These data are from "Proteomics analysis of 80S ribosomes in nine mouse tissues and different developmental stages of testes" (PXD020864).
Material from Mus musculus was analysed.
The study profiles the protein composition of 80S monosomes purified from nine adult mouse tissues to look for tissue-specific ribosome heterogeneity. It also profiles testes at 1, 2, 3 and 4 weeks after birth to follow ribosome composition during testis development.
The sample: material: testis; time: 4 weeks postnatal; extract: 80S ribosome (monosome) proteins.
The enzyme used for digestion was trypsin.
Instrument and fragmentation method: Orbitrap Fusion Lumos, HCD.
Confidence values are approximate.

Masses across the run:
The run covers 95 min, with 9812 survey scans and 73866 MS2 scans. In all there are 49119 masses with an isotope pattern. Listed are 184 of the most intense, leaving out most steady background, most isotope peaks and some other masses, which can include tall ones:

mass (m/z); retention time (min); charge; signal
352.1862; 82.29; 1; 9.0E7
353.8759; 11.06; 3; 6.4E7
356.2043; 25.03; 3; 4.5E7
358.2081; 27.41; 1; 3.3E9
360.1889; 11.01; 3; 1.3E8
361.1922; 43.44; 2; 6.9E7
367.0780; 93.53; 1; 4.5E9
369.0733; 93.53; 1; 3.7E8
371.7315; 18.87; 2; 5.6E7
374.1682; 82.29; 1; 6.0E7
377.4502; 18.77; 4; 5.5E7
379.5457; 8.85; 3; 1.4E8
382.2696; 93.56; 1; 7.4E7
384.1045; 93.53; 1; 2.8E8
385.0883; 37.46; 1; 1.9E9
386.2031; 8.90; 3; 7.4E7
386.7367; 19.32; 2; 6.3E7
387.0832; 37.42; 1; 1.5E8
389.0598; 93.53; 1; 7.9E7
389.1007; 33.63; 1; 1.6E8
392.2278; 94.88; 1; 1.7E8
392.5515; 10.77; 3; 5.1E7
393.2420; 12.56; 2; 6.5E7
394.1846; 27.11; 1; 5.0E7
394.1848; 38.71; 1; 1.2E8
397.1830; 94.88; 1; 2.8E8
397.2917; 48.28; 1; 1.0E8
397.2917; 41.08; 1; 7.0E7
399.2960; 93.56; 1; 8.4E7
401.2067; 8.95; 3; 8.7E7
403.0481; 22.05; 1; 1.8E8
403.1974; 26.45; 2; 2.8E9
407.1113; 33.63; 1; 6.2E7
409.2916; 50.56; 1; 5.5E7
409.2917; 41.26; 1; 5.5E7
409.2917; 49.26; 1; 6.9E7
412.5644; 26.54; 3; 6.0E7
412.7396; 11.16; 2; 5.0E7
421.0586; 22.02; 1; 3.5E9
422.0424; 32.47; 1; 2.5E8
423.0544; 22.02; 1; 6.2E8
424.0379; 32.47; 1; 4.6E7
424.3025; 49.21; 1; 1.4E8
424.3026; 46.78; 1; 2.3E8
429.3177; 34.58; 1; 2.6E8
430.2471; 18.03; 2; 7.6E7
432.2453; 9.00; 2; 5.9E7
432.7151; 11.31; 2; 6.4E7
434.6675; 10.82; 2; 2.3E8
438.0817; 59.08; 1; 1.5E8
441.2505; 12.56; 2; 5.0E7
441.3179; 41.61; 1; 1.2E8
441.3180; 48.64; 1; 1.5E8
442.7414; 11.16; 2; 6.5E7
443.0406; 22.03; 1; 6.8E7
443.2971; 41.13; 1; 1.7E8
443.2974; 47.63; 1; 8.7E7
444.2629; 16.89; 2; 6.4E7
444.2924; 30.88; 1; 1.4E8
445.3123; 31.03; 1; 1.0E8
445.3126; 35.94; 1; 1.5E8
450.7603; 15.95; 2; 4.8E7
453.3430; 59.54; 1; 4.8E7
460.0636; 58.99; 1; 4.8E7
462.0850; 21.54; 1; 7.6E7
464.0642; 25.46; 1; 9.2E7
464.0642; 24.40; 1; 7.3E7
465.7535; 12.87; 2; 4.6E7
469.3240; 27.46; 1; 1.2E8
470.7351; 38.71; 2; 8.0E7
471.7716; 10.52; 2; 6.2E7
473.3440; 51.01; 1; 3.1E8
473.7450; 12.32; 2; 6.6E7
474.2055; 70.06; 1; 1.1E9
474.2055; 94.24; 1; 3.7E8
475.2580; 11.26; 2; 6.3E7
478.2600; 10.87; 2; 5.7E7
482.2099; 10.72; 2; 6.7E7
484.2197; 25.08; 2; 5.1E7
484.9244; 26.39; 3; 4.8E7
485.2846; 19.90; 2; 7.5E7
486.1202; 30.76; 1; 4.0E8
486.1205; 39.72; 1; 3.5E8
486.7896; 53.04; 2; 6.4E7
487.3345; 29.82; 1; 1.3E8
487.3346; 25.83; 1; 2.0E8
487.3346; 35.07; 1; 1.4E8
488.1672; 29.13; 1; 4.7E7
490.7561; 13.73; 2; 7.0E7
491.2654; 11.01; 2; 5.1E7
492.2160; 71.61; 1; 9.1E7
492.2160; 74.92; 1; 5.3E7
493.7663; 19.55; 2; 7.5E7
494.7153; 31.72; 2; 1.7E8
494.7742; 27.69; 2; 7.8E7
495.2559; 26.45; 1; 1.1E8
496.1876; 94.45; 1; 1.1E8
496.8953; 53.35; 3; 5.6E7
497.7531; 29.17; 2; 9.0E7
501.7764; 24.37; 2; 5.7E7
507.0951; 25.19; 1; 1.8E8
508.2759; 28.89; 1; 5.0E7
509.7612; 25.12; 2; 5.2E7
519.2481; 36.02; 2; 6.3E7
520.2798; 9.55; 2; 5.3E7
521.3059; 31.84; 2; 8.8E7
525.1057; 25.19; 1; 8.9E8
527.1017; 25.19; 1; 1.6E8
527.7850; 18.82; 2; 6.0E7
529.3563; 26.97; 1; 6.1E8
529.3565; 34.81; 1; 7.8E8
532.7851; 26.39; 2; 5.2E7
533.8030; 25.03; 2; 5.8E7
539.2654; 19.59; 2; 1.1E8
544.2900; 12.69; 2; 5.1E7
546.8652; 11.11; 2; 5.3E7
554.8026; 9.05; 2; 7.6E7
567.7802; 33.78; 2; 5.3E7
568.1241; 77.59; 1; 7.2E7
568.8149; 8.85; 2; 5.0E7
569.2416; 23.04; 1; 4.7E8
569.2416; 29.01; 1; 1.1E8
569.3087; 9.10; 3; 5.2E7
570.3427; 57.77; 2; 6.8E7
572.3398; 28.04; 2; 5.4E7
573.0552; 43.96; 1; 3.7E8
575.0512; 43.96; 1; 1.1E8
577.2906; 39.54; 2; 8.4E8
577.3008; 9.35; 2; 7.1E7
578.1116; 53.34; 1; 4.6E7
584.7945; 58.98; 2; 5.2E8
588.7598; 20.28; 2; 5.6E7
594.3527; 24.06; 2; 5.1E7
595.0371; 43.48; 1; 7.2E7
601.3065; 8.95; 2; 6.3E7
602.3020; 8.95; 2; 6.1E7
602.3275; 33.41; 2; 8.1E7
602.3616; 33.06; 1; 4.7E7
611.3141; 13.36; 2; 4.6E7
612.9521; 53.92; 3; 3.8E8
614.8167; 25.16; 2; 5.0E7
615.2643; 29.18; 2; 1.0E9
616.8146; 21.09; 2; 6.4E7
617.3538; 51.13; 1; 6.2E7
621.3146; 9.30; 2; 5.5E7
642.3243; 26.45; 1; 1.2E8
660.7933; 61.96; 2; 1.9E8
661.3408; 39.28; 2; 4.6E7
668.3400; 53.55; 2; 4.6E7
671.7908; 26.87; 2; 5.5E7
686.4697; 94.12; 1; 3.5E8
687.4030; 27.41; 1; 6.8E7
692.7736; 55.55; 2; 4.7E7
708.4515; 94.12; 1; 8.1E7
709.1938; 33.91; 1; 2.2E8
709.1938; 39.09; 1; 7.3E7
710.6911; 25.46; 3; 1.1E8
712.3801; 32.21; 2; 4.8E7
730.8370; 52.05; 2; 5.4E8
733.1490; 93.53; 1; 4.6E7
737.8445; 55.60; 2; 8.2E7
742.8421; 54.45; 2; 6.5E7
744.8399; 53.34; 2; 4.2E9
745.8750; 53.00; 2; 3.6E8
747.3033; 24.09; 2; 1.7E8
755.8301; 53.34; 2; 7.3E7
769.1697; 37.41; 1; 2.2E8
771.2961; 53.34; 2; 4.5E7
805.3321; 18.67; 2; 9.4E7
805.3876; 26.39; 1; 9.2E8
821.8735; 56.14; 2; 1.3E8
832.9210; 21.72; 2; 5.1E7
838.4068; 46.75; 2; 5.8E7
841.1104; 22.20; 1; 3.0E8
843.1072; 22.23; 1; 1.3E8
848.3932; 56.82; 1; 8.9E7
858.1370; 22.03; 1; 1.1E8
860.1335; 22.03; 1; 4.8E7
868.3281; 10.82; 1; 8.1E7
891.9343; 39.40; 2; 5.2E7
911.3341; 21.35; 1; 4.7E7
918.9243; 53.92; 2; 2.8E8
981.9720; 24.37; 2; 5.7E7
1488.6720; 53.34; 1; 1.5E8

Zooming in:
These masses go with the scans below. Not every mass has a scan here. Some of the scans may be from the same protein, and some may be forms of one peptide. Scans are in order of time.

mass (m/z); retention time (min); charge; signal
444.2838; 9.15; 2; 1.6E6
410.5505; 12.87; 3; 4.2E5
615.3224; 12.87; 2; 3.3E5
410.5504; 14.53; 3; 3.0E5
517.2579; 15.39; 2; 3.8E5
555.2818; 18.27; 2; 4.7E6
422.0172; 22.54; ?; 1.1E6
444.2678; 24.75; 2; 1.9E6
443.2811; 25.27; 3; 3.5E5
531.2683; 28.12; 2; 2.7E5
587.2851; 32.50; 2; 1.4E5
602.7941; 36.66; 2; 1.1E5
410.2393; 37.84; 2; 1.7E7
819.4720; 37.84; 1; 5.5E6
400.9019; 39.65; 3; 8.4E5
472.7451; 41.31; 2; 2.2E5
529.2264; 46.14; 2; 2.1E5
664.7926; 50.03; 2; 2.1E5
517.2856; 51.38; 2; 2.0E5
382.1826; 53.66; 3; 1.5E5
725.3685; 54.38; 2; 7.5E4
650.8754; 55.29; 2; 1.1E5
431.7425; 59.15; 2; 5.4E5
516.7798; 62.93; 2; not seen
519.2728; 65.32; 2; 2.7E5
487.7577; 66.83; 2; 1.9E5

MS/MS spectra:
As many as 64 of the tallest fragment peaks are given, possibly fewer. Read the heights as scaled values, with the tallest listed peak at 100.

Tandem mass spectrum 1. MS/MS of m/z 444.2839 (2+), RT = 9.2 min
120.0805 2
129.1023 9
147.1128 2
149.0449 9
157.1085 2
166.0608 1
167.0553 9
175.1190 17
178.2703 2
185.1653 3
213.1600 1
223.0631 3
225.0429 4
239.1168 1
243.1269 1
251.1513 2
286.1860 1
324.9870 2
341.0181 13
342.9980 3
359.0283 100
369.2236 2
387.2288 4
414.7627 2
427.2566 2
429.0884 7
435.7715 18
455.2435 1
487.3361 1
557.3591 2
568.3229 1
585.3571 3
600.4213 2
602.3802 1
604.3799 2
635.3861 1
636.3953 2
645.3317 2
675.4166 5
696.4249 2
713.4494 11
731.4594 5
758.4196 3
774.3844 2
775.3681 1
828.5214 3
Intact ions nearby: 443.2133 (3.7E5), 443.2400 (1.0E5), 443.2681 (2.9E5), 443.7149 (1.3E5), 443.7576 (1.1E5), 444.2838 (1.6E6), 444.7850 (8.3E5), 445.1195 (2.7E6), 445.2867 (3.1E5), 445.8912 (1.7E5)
Annotation: y1+ at 175.12; y4+ at 487.34; y5+ at 600.42; y6+ at 731.46; b5+ at 585.36; b6+ at 713.45; y1-H2O+ at 157.11; y2-NH3+ at 286.19; b4-NH3+ at 455.24; b5-NH3+ at 568.32; b6-NH3+ at 696.42; a5+ at 557.36; precursor-NH3++ at 435.77
ID: RMLAIKR
Chance of being right: 99%
Other possibilities: none
Source protein: Large ribosomal subunit protein eL42 (Rpl36a, P83882)

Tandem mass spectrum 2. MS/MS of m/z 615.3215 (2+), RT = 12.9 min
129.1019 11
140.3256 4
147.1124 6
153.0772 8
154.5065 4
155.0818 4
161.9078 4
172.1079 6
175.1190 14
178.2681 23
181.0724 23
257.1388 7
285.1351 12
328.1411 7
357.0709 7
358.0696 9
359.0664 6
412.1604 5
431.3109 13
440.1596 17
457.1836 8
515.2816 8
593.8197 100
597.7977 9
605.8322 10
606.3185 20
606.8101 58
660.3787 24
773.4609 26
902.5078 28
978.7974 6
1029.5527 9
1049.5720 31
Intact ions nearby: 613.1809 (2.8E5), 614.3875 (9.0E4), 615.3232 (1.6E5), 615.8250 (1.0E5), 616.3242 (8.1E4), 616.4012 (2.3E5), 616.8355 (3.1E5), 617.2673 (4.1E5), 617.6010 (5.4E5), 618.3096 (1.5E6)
Annotation: y1+ at 175.12; y3+ at 431.31; y6+ at 660.38; y7+ at 773.46; y8+ at 902.51; y9+ at 1049.57; b1+ at 181.07; b2+ at 328.14; b3+ at 457.18; a1+ at 153.08; precursor-H2O++ at 606.32; precursor-NH3++ at 606.81
ID: (+43.01)-HFELGGDKKR
Chance of being right: 90%
Other possibilities: none
Source protein: Large ribosomal subunit protein eL42 (Rpl36a, P83882)

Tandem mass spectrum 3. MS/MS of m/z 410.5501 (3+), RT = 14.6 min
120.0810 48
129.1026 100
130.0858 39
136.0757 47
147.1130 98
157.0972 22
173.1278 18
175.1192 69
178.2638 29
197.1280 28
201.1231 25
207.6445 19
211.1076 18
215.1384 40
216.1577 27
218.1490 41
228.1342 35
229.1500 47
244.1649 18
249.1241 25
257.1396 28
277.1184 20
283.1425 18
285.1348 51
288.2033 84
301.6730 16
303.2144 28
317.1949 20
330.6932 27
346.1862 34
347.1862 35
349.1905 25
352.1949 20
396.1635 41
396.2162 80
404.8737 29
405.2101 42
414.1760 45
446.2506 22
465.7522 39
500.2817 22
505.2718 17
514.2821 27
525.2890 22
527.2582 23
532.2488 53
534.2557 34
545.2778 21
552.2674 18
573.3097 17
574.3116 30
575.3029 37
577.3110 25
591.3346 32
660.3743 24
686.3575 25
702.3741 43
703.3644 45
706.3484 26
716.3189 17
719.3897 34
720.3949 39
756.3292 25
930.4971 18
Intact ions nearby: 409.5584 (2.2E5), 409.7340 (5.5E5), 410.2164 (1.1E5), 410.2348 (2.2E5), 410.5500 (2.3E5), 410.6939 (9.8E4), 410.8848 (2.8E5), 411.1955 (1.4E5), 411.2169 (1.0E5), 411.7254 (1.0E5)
Annotation: y1+ at 175.12; y2+ at 303.21; y6++ at 352.19; b2+ at 285.13; b3+ at 414.18; b4+ at 527.26; b7+ at 756.33; y3-NH3++ at 229.15; y6-NH3+ at 686.36; b3-H2O+ at 396.16; a2+ at 257.14; precursor-NH3+++ at 404.87; internal-LGG at 228.13; imm(F) at 120.08; precursor-NH3+++ M+1 at 405.21
ID: HFELGGDK(+43.01)KR
Chance of being right: 80%
Other possibilities: HFELGGDKK(+43.01)R [5%]; something else [15%]
The fragments leave the site open.
Source protein: Large ribosomal subunit protein eL42 (Rpl36a, P83882)

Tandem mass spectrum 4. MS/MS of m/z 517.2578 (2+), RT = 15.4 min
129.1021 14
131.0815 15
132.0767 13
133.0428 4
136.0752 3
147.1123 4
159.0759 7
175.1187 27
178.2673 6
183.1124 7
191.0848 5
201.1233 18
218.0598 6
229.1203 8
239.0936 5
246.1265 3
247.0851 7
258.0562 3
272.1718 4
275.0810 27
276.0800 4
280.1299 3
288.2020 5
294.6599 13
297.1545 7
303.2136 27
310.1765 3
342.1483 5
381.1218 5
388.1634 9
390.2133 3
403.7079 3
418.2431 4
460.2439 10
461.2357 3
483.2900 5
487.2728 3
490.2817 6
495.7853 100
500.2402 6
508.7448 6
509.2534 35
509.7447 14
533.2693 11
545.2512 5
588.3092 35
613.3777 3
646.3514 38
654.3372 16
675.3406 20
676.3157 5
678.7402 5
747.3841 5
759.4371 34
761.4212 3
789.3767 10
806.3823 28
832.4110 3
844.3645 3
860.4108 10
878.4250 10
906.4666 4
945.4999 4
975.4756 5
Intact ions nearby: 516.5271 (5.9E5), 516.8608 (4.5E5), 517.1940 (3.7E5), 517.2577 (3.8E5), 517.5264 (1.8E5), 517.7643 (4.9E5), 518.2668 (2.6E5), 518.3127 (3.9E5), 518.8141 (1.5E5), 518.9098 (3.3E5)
Annotation: y1+ at 175.12; y2+ at 303.21; y3+ at 418.24; y4+ at 533.27; y5+ at 646.35; y6+ at 759.44; b2+ at 275.08; b3+ at 388.16; b2-NH3+ at 258.06; a2+ at 247.09; precursor-NH3++ at 508.74; imm(C(cam)) at 133.04
ID: NC(+57.02)ILDDKR
Chance of being right: 99%
Other possibilities: none
Source protein: Intermembrane lipid transfer protein VPS13A (Vps13a, Q5H8C4)
Probable co-eluting peptide: RMQEMIAR/2 at m/z 517.76, with y4+ at 490.28; b4+ at 545.25; y6+ at 747.38; b6+ at 789.38; b7+ at 860.41; y7+ at 878.43

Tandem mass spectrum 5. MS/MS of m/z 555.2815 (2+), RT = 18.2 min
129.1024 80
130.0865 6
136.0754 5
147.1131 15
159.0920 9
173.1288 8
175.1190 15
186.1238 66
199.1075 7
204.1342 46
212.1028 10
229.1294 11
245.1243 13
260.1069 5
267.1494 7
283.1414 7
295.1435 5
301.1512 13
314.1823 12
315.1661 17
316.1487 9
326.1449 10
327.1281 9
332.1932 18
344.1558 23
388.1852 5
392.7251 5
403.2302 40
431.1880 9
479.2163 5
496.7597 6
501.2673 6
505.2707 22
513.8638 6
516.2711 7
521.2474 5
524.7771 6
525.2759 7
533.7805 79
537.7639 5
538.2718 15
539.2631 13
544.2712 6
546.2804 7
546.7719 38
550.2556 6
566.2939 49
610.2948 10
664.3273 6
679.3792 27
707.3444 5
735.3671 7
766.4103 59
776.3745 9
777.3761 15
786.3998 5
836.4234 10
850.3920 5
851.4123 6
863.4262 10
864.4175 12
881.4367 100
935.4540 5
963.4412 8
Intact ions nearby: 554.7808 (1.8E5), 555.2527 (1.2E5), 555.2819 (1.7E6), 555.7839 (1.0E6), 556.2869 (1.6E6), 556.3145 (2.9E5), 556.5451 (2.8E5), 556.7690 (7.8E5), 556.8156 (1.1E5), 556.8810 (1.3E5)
Annotation: y1+ at 147.11; y2+ at 204.13; y3+ at 332.19; y4+ at 403.23; y5+ at 566.29; y6+ at 679.38; y7+ at 766.41; y8+ at 881.44; y9++ at 505.27; b2+ at 229.13; b3+ at 344.16; b4+ at 431.19; b5+ at 544.27; y1-H2O+ at 129.10; y1-NH3+ at 130.09; y2-H2O+ at 186.12; y3-H2O+ at 314.18; y3-NH3+ at 315.17; y8-H2O+ at 863.43; y8-NH3+ at 864.42; y9-NH3++ at 496.76; b2-NH3+ at 212.10; b3-H2O+ at 326.14; b3-NH3+ at 327.13; precursor-H2O++ at 546.28; precursor-NH3++ at 546.77; internal-DSL at 316.15; internal-DSLY at 479.22; imm(Y) at 136.08
ID: (+43.01)-GKDSLYAQGK
Chance of being right: 85%
Other possibilities: something else [15%]
Source protein: Large ribosomal subunit protein eL42 (Rpl36a, P83882)

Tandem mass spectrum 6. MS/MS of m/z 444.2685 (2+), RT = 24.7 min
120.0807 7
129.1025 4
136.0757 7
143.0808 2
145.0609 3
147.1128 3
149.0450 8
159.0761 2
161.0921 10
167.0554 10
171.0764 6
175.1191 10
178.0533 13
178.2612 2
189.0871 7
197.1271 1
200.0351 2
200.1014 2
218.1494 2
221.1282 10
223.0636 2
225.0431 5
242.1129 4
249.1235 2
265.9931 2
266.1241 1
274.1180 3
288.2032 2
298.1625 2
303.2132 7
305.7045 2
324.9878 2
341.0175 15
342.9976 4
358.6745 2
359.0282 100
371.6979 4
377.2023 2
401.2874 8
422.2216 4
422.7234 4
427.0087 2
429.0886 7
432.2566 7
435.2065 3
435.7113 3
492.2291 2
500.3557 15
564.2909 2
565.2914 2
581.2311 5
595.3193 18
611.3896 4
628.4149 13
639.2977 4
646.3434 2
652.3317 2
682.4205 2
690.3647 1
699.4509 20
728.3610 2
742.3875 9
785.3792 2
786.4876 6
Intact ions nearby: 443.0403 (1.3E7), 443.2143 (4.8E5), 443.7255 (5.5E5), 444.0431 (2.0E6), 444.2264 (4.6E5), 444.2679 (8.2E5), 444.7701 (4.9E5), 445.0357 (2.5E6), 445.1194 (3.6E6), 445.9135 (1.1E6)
Annotation: y1+ at 175.12; y2+ at 288.20; y3+ at 401.29; y4+ at 500.36; y5+ at 628.41; y6+ at 699.45; y7+ at 786.49; b2+ at 189.09; y5-NH3+ at 611.39; y6-NH3+ at 682.42; b2-H2O+ at 171.08; b3-H2O+ at 242.11; a2+ at 161.09
ID: TSAQVLIR
Chance of being right: 99%
Other possibilities: none
Source protein: Aldose reductase-related protein 2 (Akr1b8, P45377)

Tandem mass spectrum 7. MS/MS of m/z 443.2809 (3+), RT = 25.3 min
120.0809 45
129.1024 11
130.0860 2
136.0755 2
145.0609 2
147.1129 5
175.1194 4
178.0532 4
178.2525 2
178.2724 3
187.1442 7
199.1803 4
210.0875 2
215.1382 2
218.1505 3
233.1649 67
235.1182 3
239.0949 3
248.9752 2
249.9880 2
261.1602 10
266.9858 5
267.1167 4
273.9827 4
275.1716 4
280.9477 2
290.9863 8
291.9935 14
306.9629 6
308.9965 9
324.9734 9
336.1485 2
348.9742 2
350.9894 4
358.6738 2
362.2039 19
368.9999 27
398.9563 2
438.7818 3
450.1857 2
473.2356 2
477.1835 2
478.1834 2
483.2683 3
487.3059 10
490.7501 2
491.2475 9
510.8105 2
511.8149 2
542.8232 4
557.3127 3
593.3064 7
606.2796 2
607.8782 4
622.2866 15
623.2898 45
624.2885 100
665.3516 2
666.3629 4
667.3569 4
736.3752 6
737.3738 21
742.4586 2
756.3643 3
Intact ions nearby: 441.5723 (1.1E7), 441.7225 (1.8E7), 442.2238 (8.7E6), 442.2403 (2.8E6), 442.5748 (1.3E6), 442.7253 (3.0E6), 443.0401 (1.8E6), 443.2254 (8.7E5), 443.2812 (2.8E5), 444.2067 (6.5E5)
Annotation: y1+ at 175.12; y7++ at 438.78; y8++ at 487.31; y10++ at 607.88; y9-NH3++ at 542.82; a2+ at 199.18
ID: ILQPHVIPVRR
Chance of being right: 90%
Other possibilities: none
Source protein: Intermembrane lipid transfer protein VPS13A (Vps13a, Q5H8C4)
Probable co-eluting peptide: FIMESGAK/2 at m/z 441.72, with y1+ at 147.11; y2+ at 218.15; b2+ at 261.16; y3+ at 275.17; y4+ at 362.20; y5+ at 491.25; y6+ at 622.29

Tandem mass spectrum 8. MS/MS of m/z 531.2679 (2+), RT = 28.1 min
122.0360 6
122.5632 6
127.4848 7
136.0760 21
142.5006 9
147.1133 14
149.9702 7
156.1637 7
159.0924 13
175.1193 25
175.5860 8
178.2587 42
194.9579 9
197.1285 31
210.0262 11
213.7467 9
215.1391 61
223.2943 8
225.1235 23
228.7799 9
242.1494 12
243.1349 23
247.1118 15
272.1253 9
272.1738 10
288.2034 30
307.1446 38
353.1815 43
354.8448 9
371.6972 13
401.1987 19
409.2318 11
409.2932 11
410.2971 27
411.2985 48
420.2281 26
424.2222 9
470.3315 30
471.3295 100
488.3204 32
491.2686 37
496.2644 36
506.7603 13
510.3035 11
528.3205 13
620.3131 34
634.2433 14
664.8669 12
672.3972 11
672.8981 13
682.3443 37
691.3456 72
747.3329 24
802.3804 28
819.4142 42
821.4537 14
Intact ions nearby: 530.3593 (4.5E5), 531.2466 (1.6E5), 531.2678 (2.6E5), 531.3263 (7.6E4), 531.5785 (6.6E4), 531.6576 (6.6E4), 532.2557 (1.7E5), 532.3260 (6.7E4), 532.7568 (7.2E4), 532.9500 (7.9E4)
Annotation: y1+ at 147.11; y2+ at 307.14; y3+ at 420.23; y4+ at 491.27; y5+ at 620.31; y6+ at 691.35; y7+ at 819.41; b2+ at 243.13; y7-NH3+ at 802.38; y7-H2O++ at 401.20; b2-H2O+ at 225.12; b3-H2O+ at 353.18; b4-H2O+ at 424.22; a2+ at 215.14; internal-AEA at 272.13
ID: ELQAEALC(+57.02)K
Chance of being right: 99%
Other possibilities: none
Source protein: BAG family molecular chaperone regulator 1 (Bag1, Q60739)

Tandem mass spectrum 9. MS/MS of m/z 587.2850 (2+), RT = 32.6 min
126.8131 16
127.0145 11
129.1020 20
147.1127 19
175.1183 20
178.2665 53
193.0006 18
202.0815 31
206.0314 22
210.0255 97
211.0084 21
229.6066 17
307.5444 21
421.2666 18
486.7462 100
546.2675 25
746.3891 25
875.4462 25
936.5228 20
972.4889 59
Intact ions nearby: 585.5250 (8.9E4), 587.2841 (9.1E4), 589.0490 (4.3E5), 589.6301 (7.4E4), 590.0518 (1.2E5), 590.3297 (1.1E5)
Annotation: y1+ at 147.11; y6+ at 746.39; y8+ at 972.49; y8++ at 486.75; b2+ at 202.08; y1-H2O+ at 129.10
ID: SNPEEEVELK
Chance of being right: 85%
Other possibilities: something else [15%]
Source protein: BAG family molecular chaperone regulator 1 (Bag1, Q60739)

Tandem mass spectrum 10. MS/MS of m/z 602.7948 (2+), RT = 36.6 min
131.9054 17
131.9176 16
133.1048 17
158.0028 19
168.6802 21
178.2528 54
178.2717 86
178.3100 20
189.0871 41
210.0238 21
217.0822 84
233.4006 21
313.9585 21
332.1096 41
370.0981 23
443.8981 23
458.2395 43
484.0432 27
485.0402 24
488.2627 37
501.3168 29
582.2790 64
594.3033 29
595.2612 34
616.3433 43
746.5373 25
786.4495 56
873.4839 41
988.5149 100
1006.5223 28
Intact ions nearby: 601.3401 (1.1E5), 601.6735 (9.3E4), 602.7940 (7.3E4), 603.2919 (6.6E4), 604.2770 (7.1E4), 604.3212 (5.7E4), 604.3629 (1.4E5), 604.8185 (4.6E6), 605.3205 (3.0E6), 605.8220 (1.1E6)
Annotation: y5+ at 501.32; y6+ at 616.34; y8+ at 786.45; y9+ at 873.48; y10+ at 988.51; b2+ at 217.08; b3+ at 332.11; a2+ at 189.09
ID: SEDSGLDGVVAR
Chance of being right: 90%
Other possibilities: none
Source protein: Ubiquitin carboxyl-terminal hydrolase 19 (Usp19, Q3UJD6)

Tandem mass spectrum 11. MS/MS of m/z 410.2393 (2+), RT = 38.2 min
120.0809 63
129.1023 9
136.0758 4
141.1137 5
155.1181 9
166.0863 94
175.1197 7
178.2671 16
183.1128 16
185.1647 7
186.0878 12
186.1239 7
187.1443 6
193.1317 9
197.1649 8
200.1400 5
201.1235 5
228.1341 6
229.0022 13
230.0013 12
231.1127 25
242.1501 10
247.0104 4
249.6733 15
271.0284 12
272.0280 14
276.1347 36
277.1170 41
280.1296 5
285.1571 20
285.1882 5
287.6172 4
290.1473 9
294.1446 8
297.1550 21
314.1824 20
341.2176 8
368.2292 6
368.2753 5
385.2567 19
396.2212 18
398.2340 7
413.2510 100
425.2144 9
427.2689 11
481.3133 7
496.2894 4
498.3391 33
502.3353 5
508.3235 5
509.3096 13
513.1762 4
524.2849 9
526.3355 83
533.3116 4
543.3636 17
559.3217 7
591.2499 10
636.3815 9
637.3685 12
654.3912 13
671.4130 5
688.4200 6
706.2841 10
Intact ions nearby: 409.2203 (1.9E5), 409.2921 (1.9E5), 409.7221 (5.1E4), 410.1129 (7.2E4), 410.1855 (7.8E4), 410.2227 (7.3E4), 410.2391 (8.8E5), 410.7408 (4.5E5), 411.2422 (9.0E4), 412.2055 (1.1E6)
Annotation: y1+ at 166.09; y2+ at 294.14; b2+ at 186.12; b3+ at 314.18; b4+ at 413.25; b5+ at 526.34; b6+ at 654.39; y2-H2O+ at 276.13; y2-NH3+ at 277.12; b3-NH3+ at 297.16; b4-NH3+ at 396.22; b5-H2O+ at 508.32; b5-NH3+ at 509.31; b6-H2O+ at 636.38; b6-NH3+ at 637.37; a4+ at 385.26; a5+ at 498.34; internal-GQ at 186.09; internal-QV-CO at 200.14; internal-QV at 228.13; internal-IQ at 242.15; internal-GQV at 285.16; internal-QVI at 341.22; imm(F) at 120.08
ID: KGQVIQF
Chance of being right: 99%
Other possibilities: none
Source protein: Large ribosomal subunit protein eL42 (Rpl36a, P83882)

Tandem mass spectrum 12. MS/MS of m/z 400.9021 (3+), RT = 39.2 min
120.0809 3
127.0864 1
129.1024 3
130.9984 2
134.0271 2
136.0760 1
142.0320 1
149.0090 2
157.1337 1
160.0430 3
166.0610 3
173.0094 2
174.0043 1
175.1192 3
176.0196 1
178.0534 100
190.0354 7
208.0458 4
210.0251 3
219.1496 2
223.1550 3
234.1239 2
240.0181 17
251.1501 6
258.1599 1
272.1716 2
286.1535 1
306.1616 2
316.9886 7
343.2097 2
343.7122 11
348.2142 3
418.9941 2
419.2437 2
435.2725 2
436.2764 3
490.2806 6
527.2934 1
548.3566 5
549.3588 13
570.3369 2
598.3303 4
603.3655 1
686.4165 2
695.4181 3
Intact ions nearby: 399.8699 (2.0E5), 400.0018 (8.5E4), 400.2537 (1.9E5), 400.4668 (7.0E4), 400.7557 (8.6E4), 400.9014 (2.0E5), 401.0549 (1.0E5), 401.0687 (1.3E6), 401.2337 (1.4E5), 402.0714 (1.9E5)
Annotation: y1+ at 175.12; y2+ at 306.16; y3+ at 419.24; y4+ at 490.28; y5+ at 603.37; b4+ at 527.29; b5+ at 598.33; b2-NH3++ at 127.09; a5+ at 570.34
ID: LREQALALMR
Chance of being right: 90%
Other possibilities: none
Source protein: Dipeptidase 3 (Dpep3, Q9DA79)

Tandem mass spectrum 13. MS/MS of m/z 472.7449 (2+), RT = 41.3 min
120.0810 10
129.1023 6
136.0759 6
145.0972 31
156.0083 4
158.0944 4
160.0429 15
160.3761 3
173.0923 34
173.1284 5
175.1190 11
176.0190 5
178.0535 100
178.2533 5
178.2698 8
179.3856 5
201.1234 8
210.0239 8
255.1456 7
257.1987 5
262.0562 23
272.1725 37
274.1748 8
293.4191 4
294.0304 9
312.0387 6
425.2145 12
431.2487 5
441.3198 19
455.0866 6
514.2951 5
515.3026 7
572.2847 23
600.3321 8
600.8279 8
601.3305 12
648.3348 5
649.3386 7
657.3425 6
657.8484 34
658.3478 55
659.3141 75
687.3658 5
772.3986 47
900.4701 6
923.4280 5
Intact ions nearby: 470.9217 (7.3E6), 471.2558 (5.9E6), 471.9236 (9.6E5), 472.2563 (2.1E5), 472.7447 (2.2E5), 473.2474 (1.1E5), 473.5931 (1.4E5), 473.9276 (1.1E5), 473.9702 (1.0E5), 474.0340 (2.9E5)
Annotation: y1+ at 175.12; y3+ at 425.21; y4+ at 572.28; y5+ at 659.31; y6+ at 772.40; b2+ at 173.09; y1-NH3+ at 158.09; a2+ at 145.10; imm(F) at 120.08; imm(Y) at 136.08
ID: TAISFYSR
Chance of being right: 99%
Other possibilities: none
Source protein: Intermembrane lipid transfer protein VPS13A (Vps13a, Q5H8C4)

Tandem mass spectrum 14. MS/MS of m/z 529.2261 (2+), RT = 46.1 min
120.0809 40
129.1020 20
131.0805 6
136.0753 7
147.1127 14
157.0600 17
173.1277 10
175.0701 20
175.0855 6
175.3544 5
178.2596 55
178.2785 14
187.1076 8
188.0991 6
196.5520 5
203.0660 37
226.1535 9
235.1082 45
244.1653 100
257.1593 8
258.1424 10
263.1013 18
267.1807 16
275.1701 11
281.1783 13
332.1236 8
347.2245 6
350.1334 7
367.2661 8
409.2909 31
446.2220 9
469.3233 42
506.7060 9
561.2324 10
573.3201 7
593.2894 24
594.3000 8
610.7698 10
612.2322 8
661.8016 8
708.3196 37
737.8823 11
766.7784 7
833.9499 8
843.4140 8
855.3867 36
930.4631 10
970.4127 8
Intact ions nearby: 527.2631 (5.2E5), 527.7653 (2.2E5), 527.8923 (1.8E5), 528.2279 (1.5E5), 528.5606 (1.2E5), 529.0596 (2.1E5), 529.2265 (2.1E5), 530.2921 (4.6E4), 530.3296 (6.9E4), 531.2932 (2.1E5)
Annotation: y1+ at 147.11; y2+ at 244.17; y4+ at 446.22; y5+ at 593.29; y6+ at 708.32; y7+ at 855.39; y8+ at 970.41; b2+ at 203.07; b3+ at 350.13; b5+ at 612.23; y1-H2O+ at 129.10; y2-H2O+ at 226.15; b3-H2O+ at 332.12; a2+ at 175.07; internal-FS at 235.11; internal-DF at 263.10; imm(F) at 120.08
ID: SDFDFSDPK
Chance of being right: 99%
Other possibilities: none
Source protein: Intermembrane lipid transfer protein VPS13A (Vps13a, Q5H8C4)

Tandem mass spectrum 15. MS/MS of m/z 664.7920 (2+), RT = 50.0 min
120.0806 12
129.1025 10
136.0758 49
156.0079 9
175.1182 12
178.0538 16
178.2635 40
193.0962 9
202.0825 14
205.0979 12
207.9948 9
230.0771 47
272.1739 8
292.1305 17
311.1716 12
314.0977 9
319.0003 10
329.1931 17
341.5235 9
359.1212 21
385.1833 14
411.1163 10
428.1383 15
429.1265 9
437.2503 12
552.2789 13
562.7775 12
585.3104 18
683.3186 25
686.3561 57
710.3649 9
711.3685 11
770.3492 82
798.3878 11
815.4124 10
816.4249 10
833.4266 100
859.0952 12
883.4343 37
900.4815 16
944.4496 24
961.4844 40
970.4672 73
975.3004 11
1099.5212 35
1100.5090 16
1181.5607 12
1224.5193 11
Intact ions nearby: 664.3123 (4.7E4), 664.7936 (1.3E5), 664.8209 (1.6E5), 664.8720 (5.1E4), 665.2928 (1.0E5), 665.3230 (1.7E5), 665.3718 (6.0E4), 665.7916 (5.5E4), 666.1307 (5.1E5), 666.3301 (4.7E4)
Annotation: y1+ at 175.12; y3+ at 437.25; y4+ at 552.28; y5+ at 683.32; y6+ at 770.35; y7+ at 883.43; y8+ at 970.47; b2+ at 230.08; b3+ at 359.12; b4-H2O+ at 428.14; b4-NH3+ at 429.13; a2+ at 202.08; imm(Y) at 136.08
ID: NDESLSMDYVR
Chance of being right: 99%
Other possibilities: none
Source protein: Intermembrane lipid transfer protein VPS13A (Vps13a, Q5H8C4)
Probable co-eluting peptide: FGYQFTQQGPR/2 at m/z 664.82, with b2+ at 205.10; y2+ at 272.17; y3+ at 329.19; y5+ at 585.31; y6+ at 686.36; y7+ at 833.43; y8+ at 961.48

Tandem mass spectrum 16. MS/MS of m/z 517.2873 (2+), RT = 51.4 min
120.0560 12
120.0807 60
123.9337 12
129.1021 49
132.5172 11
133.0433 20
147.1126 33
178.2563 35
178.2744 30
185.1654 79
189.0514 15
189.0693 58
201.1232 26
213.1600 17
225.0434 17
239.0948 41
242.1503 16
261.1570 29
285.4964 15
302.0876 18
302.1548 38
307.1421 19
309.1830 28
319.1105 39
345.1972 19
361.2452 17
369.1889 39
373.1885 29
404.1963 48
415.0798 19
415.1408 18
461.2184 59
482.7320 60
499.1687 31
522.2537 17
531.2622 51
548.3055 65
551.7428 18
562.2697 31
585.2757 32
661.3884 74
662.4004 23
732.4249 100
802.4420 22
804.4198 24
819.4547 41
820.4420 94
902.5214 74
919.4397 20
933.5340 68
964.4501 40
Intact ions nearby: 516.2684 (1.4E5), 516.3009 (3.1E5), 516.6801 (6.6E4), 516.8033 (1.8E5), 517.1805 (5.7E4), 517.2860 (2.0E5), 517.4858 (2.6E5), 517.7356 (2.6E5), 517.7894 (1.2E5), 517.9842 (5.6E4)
Annotation: y1+ at 147.11; y2+ at 261.16; y5+ at 548.31; y6+ at 661.39; y7+ at 732.42; y9+ at 902.52; b2+ at 189.07; b3+ at 302.15; b4+ at 373.19; y1-H2O+ at 129.10; a4+ at 345.20; internal-GLA at 242.15
ID: MGLALSSLNK
Chance of being right: 99%
Other possibilities: none
Source protein: Small glutamine-rich tetratricopeptide repeat-containing protein alpha (Sgta, Q8BJU0)

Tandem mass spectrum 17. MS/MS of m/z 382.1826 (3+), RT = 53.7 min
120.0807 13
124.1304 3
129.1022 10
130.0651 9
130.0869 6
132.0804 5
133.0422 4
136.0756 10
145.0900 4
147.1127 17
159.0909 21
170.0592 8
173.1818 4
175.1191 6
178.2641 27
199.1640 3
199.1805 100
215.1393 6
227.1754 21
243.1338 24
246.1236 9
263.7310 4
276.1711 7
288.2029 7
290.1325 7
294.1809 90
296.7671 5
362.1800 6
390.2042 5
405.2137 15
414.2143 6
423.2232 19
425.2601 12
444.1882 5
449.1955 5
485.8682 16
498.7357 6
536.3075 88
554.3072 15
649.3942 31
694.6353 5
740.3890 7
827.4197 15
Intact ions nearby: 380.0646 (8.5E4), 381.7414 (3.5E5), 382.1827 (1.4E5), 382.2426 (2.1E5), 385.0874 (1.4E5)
Annotation: y1+ at 175.12; y2+ at 288.20; y3+ at 425.26; y4+ at 554.31; y5+ at 740.39; y6+ at 827.42; y6++ at 414.21; y5-NH3++ at 362.18; y6-H2O++ at 405.21; y7-NH3++ at 498.74; a2+ at 290.13; imm(W) at 159.09
ID: MWSWEHIR
Chance of being right: 99%
Other possibilities: none
Source protein: Intermembrane lipid transfer protein VPS13A (Vps13a, Q5H8C4)

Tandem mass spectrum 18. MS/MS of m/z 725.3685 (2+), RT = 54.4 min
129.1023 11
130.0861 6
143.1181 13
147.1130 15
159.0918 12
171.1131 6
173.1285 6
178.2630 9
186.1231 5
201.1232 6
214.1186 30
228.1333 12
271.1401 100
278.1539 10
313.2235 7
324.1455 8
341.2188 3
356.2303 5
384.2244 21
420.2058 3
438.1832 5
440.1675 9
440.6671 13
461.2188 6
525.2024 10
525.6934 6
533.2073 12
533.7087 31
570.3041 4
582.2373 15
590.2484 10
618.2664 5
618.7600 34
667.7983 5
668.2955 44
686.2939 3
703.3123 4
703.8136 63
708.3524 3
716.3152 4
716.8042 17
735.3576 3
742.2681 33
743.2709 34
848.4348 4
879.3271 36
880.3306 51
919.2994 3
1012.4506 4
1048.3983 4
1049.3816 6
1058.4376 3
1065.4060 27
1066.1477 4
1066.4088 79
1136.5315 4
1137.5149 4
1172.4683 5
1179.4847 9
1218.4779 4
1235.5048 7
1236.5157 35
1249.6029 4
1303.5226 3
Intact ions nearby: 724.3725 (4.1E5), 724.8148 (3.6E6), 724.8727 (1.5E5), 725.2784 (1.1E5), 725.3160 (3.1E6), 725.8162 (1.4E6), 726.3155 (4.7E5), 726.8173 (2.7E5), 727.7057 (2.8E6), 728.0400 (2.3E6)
Annotation: y1+ at 147.11; y4+ at 420.21; y7+ at 735.36; y8+ at 848.43; y10+ at 1136.53; y11+ at 1249.60; b2+ at 201.12; y1-H2O+ at 129.10; y1-NH3+ at 130.09; a2+ at 173.13
ID: SIIC(+57.02)QIDTVEGSK
Chance of being right: 90%
Other possibilities: none
Source protein: Intermembrane lipid transfer protein VPS13A (Vps13a, Q5H8C4)

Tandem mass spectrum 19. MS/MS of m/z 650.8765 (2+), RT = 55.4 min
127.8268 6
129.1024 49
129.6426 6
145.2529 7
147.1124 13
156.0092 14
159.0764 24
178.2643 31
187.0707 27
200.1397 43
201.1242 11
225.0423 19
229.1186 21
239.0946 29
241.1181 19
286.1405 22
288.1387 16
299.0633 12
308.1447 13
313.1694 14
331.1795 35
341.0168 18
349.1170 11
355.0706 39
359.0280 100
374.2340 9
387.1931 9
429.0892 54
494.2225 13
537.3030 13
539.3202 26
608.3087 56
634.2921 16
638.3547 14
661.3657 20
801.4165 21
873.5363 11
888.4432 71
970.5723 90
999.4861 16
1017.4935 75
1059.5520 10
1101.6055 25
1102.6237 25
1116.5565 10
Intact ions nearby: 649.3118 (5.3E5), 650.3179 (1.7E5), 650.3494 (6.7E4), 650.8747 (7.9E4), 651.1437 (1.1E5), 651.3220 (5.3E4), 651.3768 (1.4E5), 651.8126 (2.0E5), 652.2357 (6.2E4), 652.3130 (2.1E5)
Annotation: y1+ at 147.11; y6+ at 661.37; y9+ at 970.57; y10+ at 1101.61; b2+ at 200.14; b3+ at 331.18; y1-H2O+ at 129.10; b3-H2O+ at 313.17
ID: AKMPIVGLGTWK
Chance of being right: 60%
Other possibilities: AKMPLVGLGTWK [30%]
The I/L forms fit the peaks equally well.
Source protein: Aldose reductase-related protein 2 (Akr1b8, P45377) (or a close relative)

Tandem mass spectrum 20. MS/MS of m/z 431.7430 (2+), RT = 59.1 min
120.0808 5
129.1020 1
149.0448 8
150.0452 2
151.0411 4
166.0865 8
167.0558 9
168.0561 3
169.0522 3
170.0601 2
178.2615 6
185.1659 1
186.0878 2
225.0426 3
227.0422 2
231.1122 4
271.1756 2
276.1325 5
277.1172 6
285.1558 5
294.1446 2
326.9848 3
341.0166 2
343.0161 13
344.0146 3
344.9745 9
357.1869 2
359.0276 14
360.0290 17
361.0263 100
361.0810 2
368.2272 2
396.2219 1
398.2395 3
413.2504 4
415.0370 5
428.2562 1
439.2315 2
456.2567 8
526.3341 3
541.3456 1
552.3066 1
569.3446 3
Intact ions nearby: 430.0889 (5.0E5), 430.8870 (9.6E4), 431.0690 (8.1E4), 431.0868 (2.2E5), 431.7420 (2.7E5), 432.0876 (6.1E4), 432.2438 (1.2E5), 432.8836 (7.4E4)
Annotation: y1+ at 166.09; y2+ at 294.14; b3+ at 357.19; b4+ at 456.26; b5+ at 569.34; y2-H2O+ at 276.13; y2-NH3+ at 277.12; b4-NH3+ at 439.23; a5+ at 541.35; imm(F) at 120.08
ID: K(+43.01)GQVIQF
Chance of being right: 20%
Other possibilities: (+43.01)-KGQVIQF [15%]; something else [65%]
The fragments leave the site open.
Source protein: Large ribosomal subunit protein eL42 (Rpl36a, P83882), if the peptide is right

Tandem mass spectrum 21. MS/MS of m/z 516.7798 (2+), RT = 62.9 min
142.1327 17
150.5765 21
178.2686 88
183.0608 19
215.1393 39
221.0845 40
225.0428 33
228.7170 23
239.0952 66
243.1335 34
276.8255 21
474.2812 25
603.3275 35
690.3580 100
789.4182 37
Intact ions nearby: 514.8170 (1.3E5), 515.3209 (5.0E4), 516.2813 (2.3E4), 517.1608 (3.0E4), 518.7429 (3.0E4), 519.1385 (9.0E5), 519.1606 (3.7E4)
Annotation: y3+ at 474.28; y4+ at 603.33; y5+ at 690.36; y6+ at 789.42; b2+ at 243.13; a2+ at 215.14
ID: ELVSELWR as its M+1 isotope
Chance of being right: 99%
Other possibilities: none
Source protein: Atrial natriuretic peptide receptor 1 (Npr1, P18293)

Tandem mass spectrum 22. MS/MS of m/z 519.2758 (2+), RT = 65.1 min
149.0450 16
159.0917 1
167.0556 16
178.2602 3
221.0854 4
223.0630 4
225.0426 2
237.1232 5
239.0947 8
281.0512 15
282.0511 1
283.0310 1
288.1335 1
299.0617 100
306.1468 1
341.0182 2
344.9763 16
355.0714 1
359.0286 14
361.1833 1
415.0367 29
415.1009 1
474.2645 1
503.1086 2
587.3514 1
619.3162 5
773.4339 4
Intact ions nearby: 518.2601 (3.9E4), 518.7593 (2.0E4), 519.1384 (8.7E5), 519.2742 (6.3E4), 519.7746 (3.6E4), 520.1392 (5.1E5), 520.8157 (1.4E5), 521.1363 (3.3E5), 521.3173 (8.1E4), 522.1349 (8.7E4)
Annotation: y3+ at 361.18; y4+ at 474.26; y5+ at 587.35; y6+ at 773.43; a2+ at 237.12; imm(W) at 159.09
ID: TYWLLGER
Chance of being right: 90%
Other possibilities: none
Source protein: Atrial natriuretic peptide receptor 1 (Npr1, P18293)

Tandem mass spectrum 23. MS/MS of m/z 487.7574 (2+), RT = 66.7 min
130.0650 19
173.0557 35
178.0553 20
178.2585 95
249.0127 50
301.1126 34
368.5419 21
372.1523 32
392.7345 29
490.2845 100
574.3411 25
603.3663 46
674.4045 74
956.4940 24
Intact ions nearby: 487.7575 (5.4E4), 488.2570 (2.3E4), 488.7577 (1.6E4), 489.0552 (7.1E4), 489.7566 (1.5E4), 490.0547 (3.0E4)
Compared with scan 12, the neutral mass is about 226.18 Da lighter. Recurring here: scan 12's y4+ and y5+. Moved by the same mass: that scan's b4+ to 301.11 (b2+ here), b5+ to 372.15 (b3+ here).
Annotation: y4+ at 490.28; y5+ at 603.37; y6+ at 674.40; b1+ at 173.06; b2+ at 301.11; b3+ at 372.15
ID: (+43.01)-EQALALMR
Chance of being right: 90%
Other possibilities: none
Source protein: Dipeptidase 3 (Dpep3, Q9DA79)

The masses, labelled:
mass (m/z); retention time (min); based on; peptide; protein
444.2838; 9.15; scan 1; RMLAIKR; Rpl36a
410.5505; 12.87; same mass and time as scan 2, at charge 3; (+43.01)-HFELGGDKKR; Rpl36a
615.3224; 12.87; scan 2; (+43.01)-HFELGGDKKR; Rpl36a
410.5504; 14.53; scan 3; HFELGGDK(+43.01)KR (site uncertain); Rpl36a
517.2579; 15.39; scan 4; NC(+57.02)ILDDKR; Vps13a
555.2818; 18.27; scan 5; (+43.01)-GKDSLYAQGK; Rpl36a
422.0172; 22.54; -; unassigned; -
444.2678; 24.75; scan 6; TSAQVLIR; Akr1b8
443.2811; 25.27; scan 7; ILQPHVIPVRR; Vps13a
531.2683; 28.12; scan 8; ELQAEALC(+57.02)K; Bag1
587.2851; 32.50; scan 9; SNPEEEVELK; Bag1
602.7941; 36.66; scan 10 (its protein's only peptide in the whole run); SEDSGLDGVVAR; Usp19 (rests on one peptide)
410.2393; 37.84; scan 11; KGQVIQF; Rpl36a
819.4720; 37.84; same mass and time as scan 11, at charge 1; KGQVIQF; Rpl36a
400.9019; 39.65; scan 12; LREQALALMR; Dpep3
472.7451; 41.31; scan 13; TAISFYSR; Vps13a
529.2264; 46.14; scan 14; SDFDFSDPK; Vps13a
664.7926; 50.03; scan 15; NDESLSMDYVR; Vps13a
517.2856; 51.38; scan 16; MGLALSSLNK; Sgta
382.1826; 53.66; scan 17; MWSWEHIR; Vps13a
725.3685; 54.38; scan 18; SIIC(+57.02)QIDTVEGSK; Vps13a
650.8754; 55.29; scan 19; AKMPIVGLGTWK (I or L uncertain); Akr1b8 (or a close relative)
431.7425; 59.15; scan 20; K(+43.01)GQVIQF (only a guess); Rpl36a, if the peptide is right
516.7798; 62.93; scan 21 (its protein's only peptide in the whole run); ELVSELWR as its M+1 isotope; Npr1 (rests on one peptide)
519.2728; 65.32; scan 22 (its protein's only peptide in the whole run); TYWLLGER; Npr1 (rests on one peptide)
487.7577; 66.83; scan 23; (+43.01)-EQALALMR; Dpep3

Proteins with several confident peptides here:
- Scans 1, 2, 3, 5 and 11: 4 peptides of Large ribosomal subunit protein eL42 (Rpl36a, P83882). These scans cover residues 29-38, 81-87 and 90-106 of its 106 residues. Scan 20 may belong here too.
- Scans 4, 7, 13, 14, 15, 17 and 18: 7 peptides of Intermembrane lipid transfer protein VPS13A (Vps13a, Q5H8C4). These scans cover residues 268-276, 349-356, 1449-1456, 1824-1831, 1904-1914, 1969-1981 and 2606-2616 of its 3166 residues.
- Scans 6 and 19: 2 peptides of Aldose reductase-related protein 2 (Akr1b8, P45377). These scans cover residues 11-22 and 244-251 of its 316 residues. 1 of the peptides could also come from a close relative.
- Scans 8 and 9: 2 peptides of BAG family molecular chaperone regulator 1 (Bag1, Q60739). These scans cover residues 232-241 and 275-283 of its 355 residues.
- Scans 12 and 23: 2 peptides of Dipeptidase 3 (Dpep3, Q9DA79). These scans cover residues 77-86 of its 493 residues.
- Scans 21 and 22: 2 peptides of Atrial natriuretic peptide receptor 1 (Npr1, P18293). These scans cover residues 498-505 and 1044-1051 of its 1057 residues.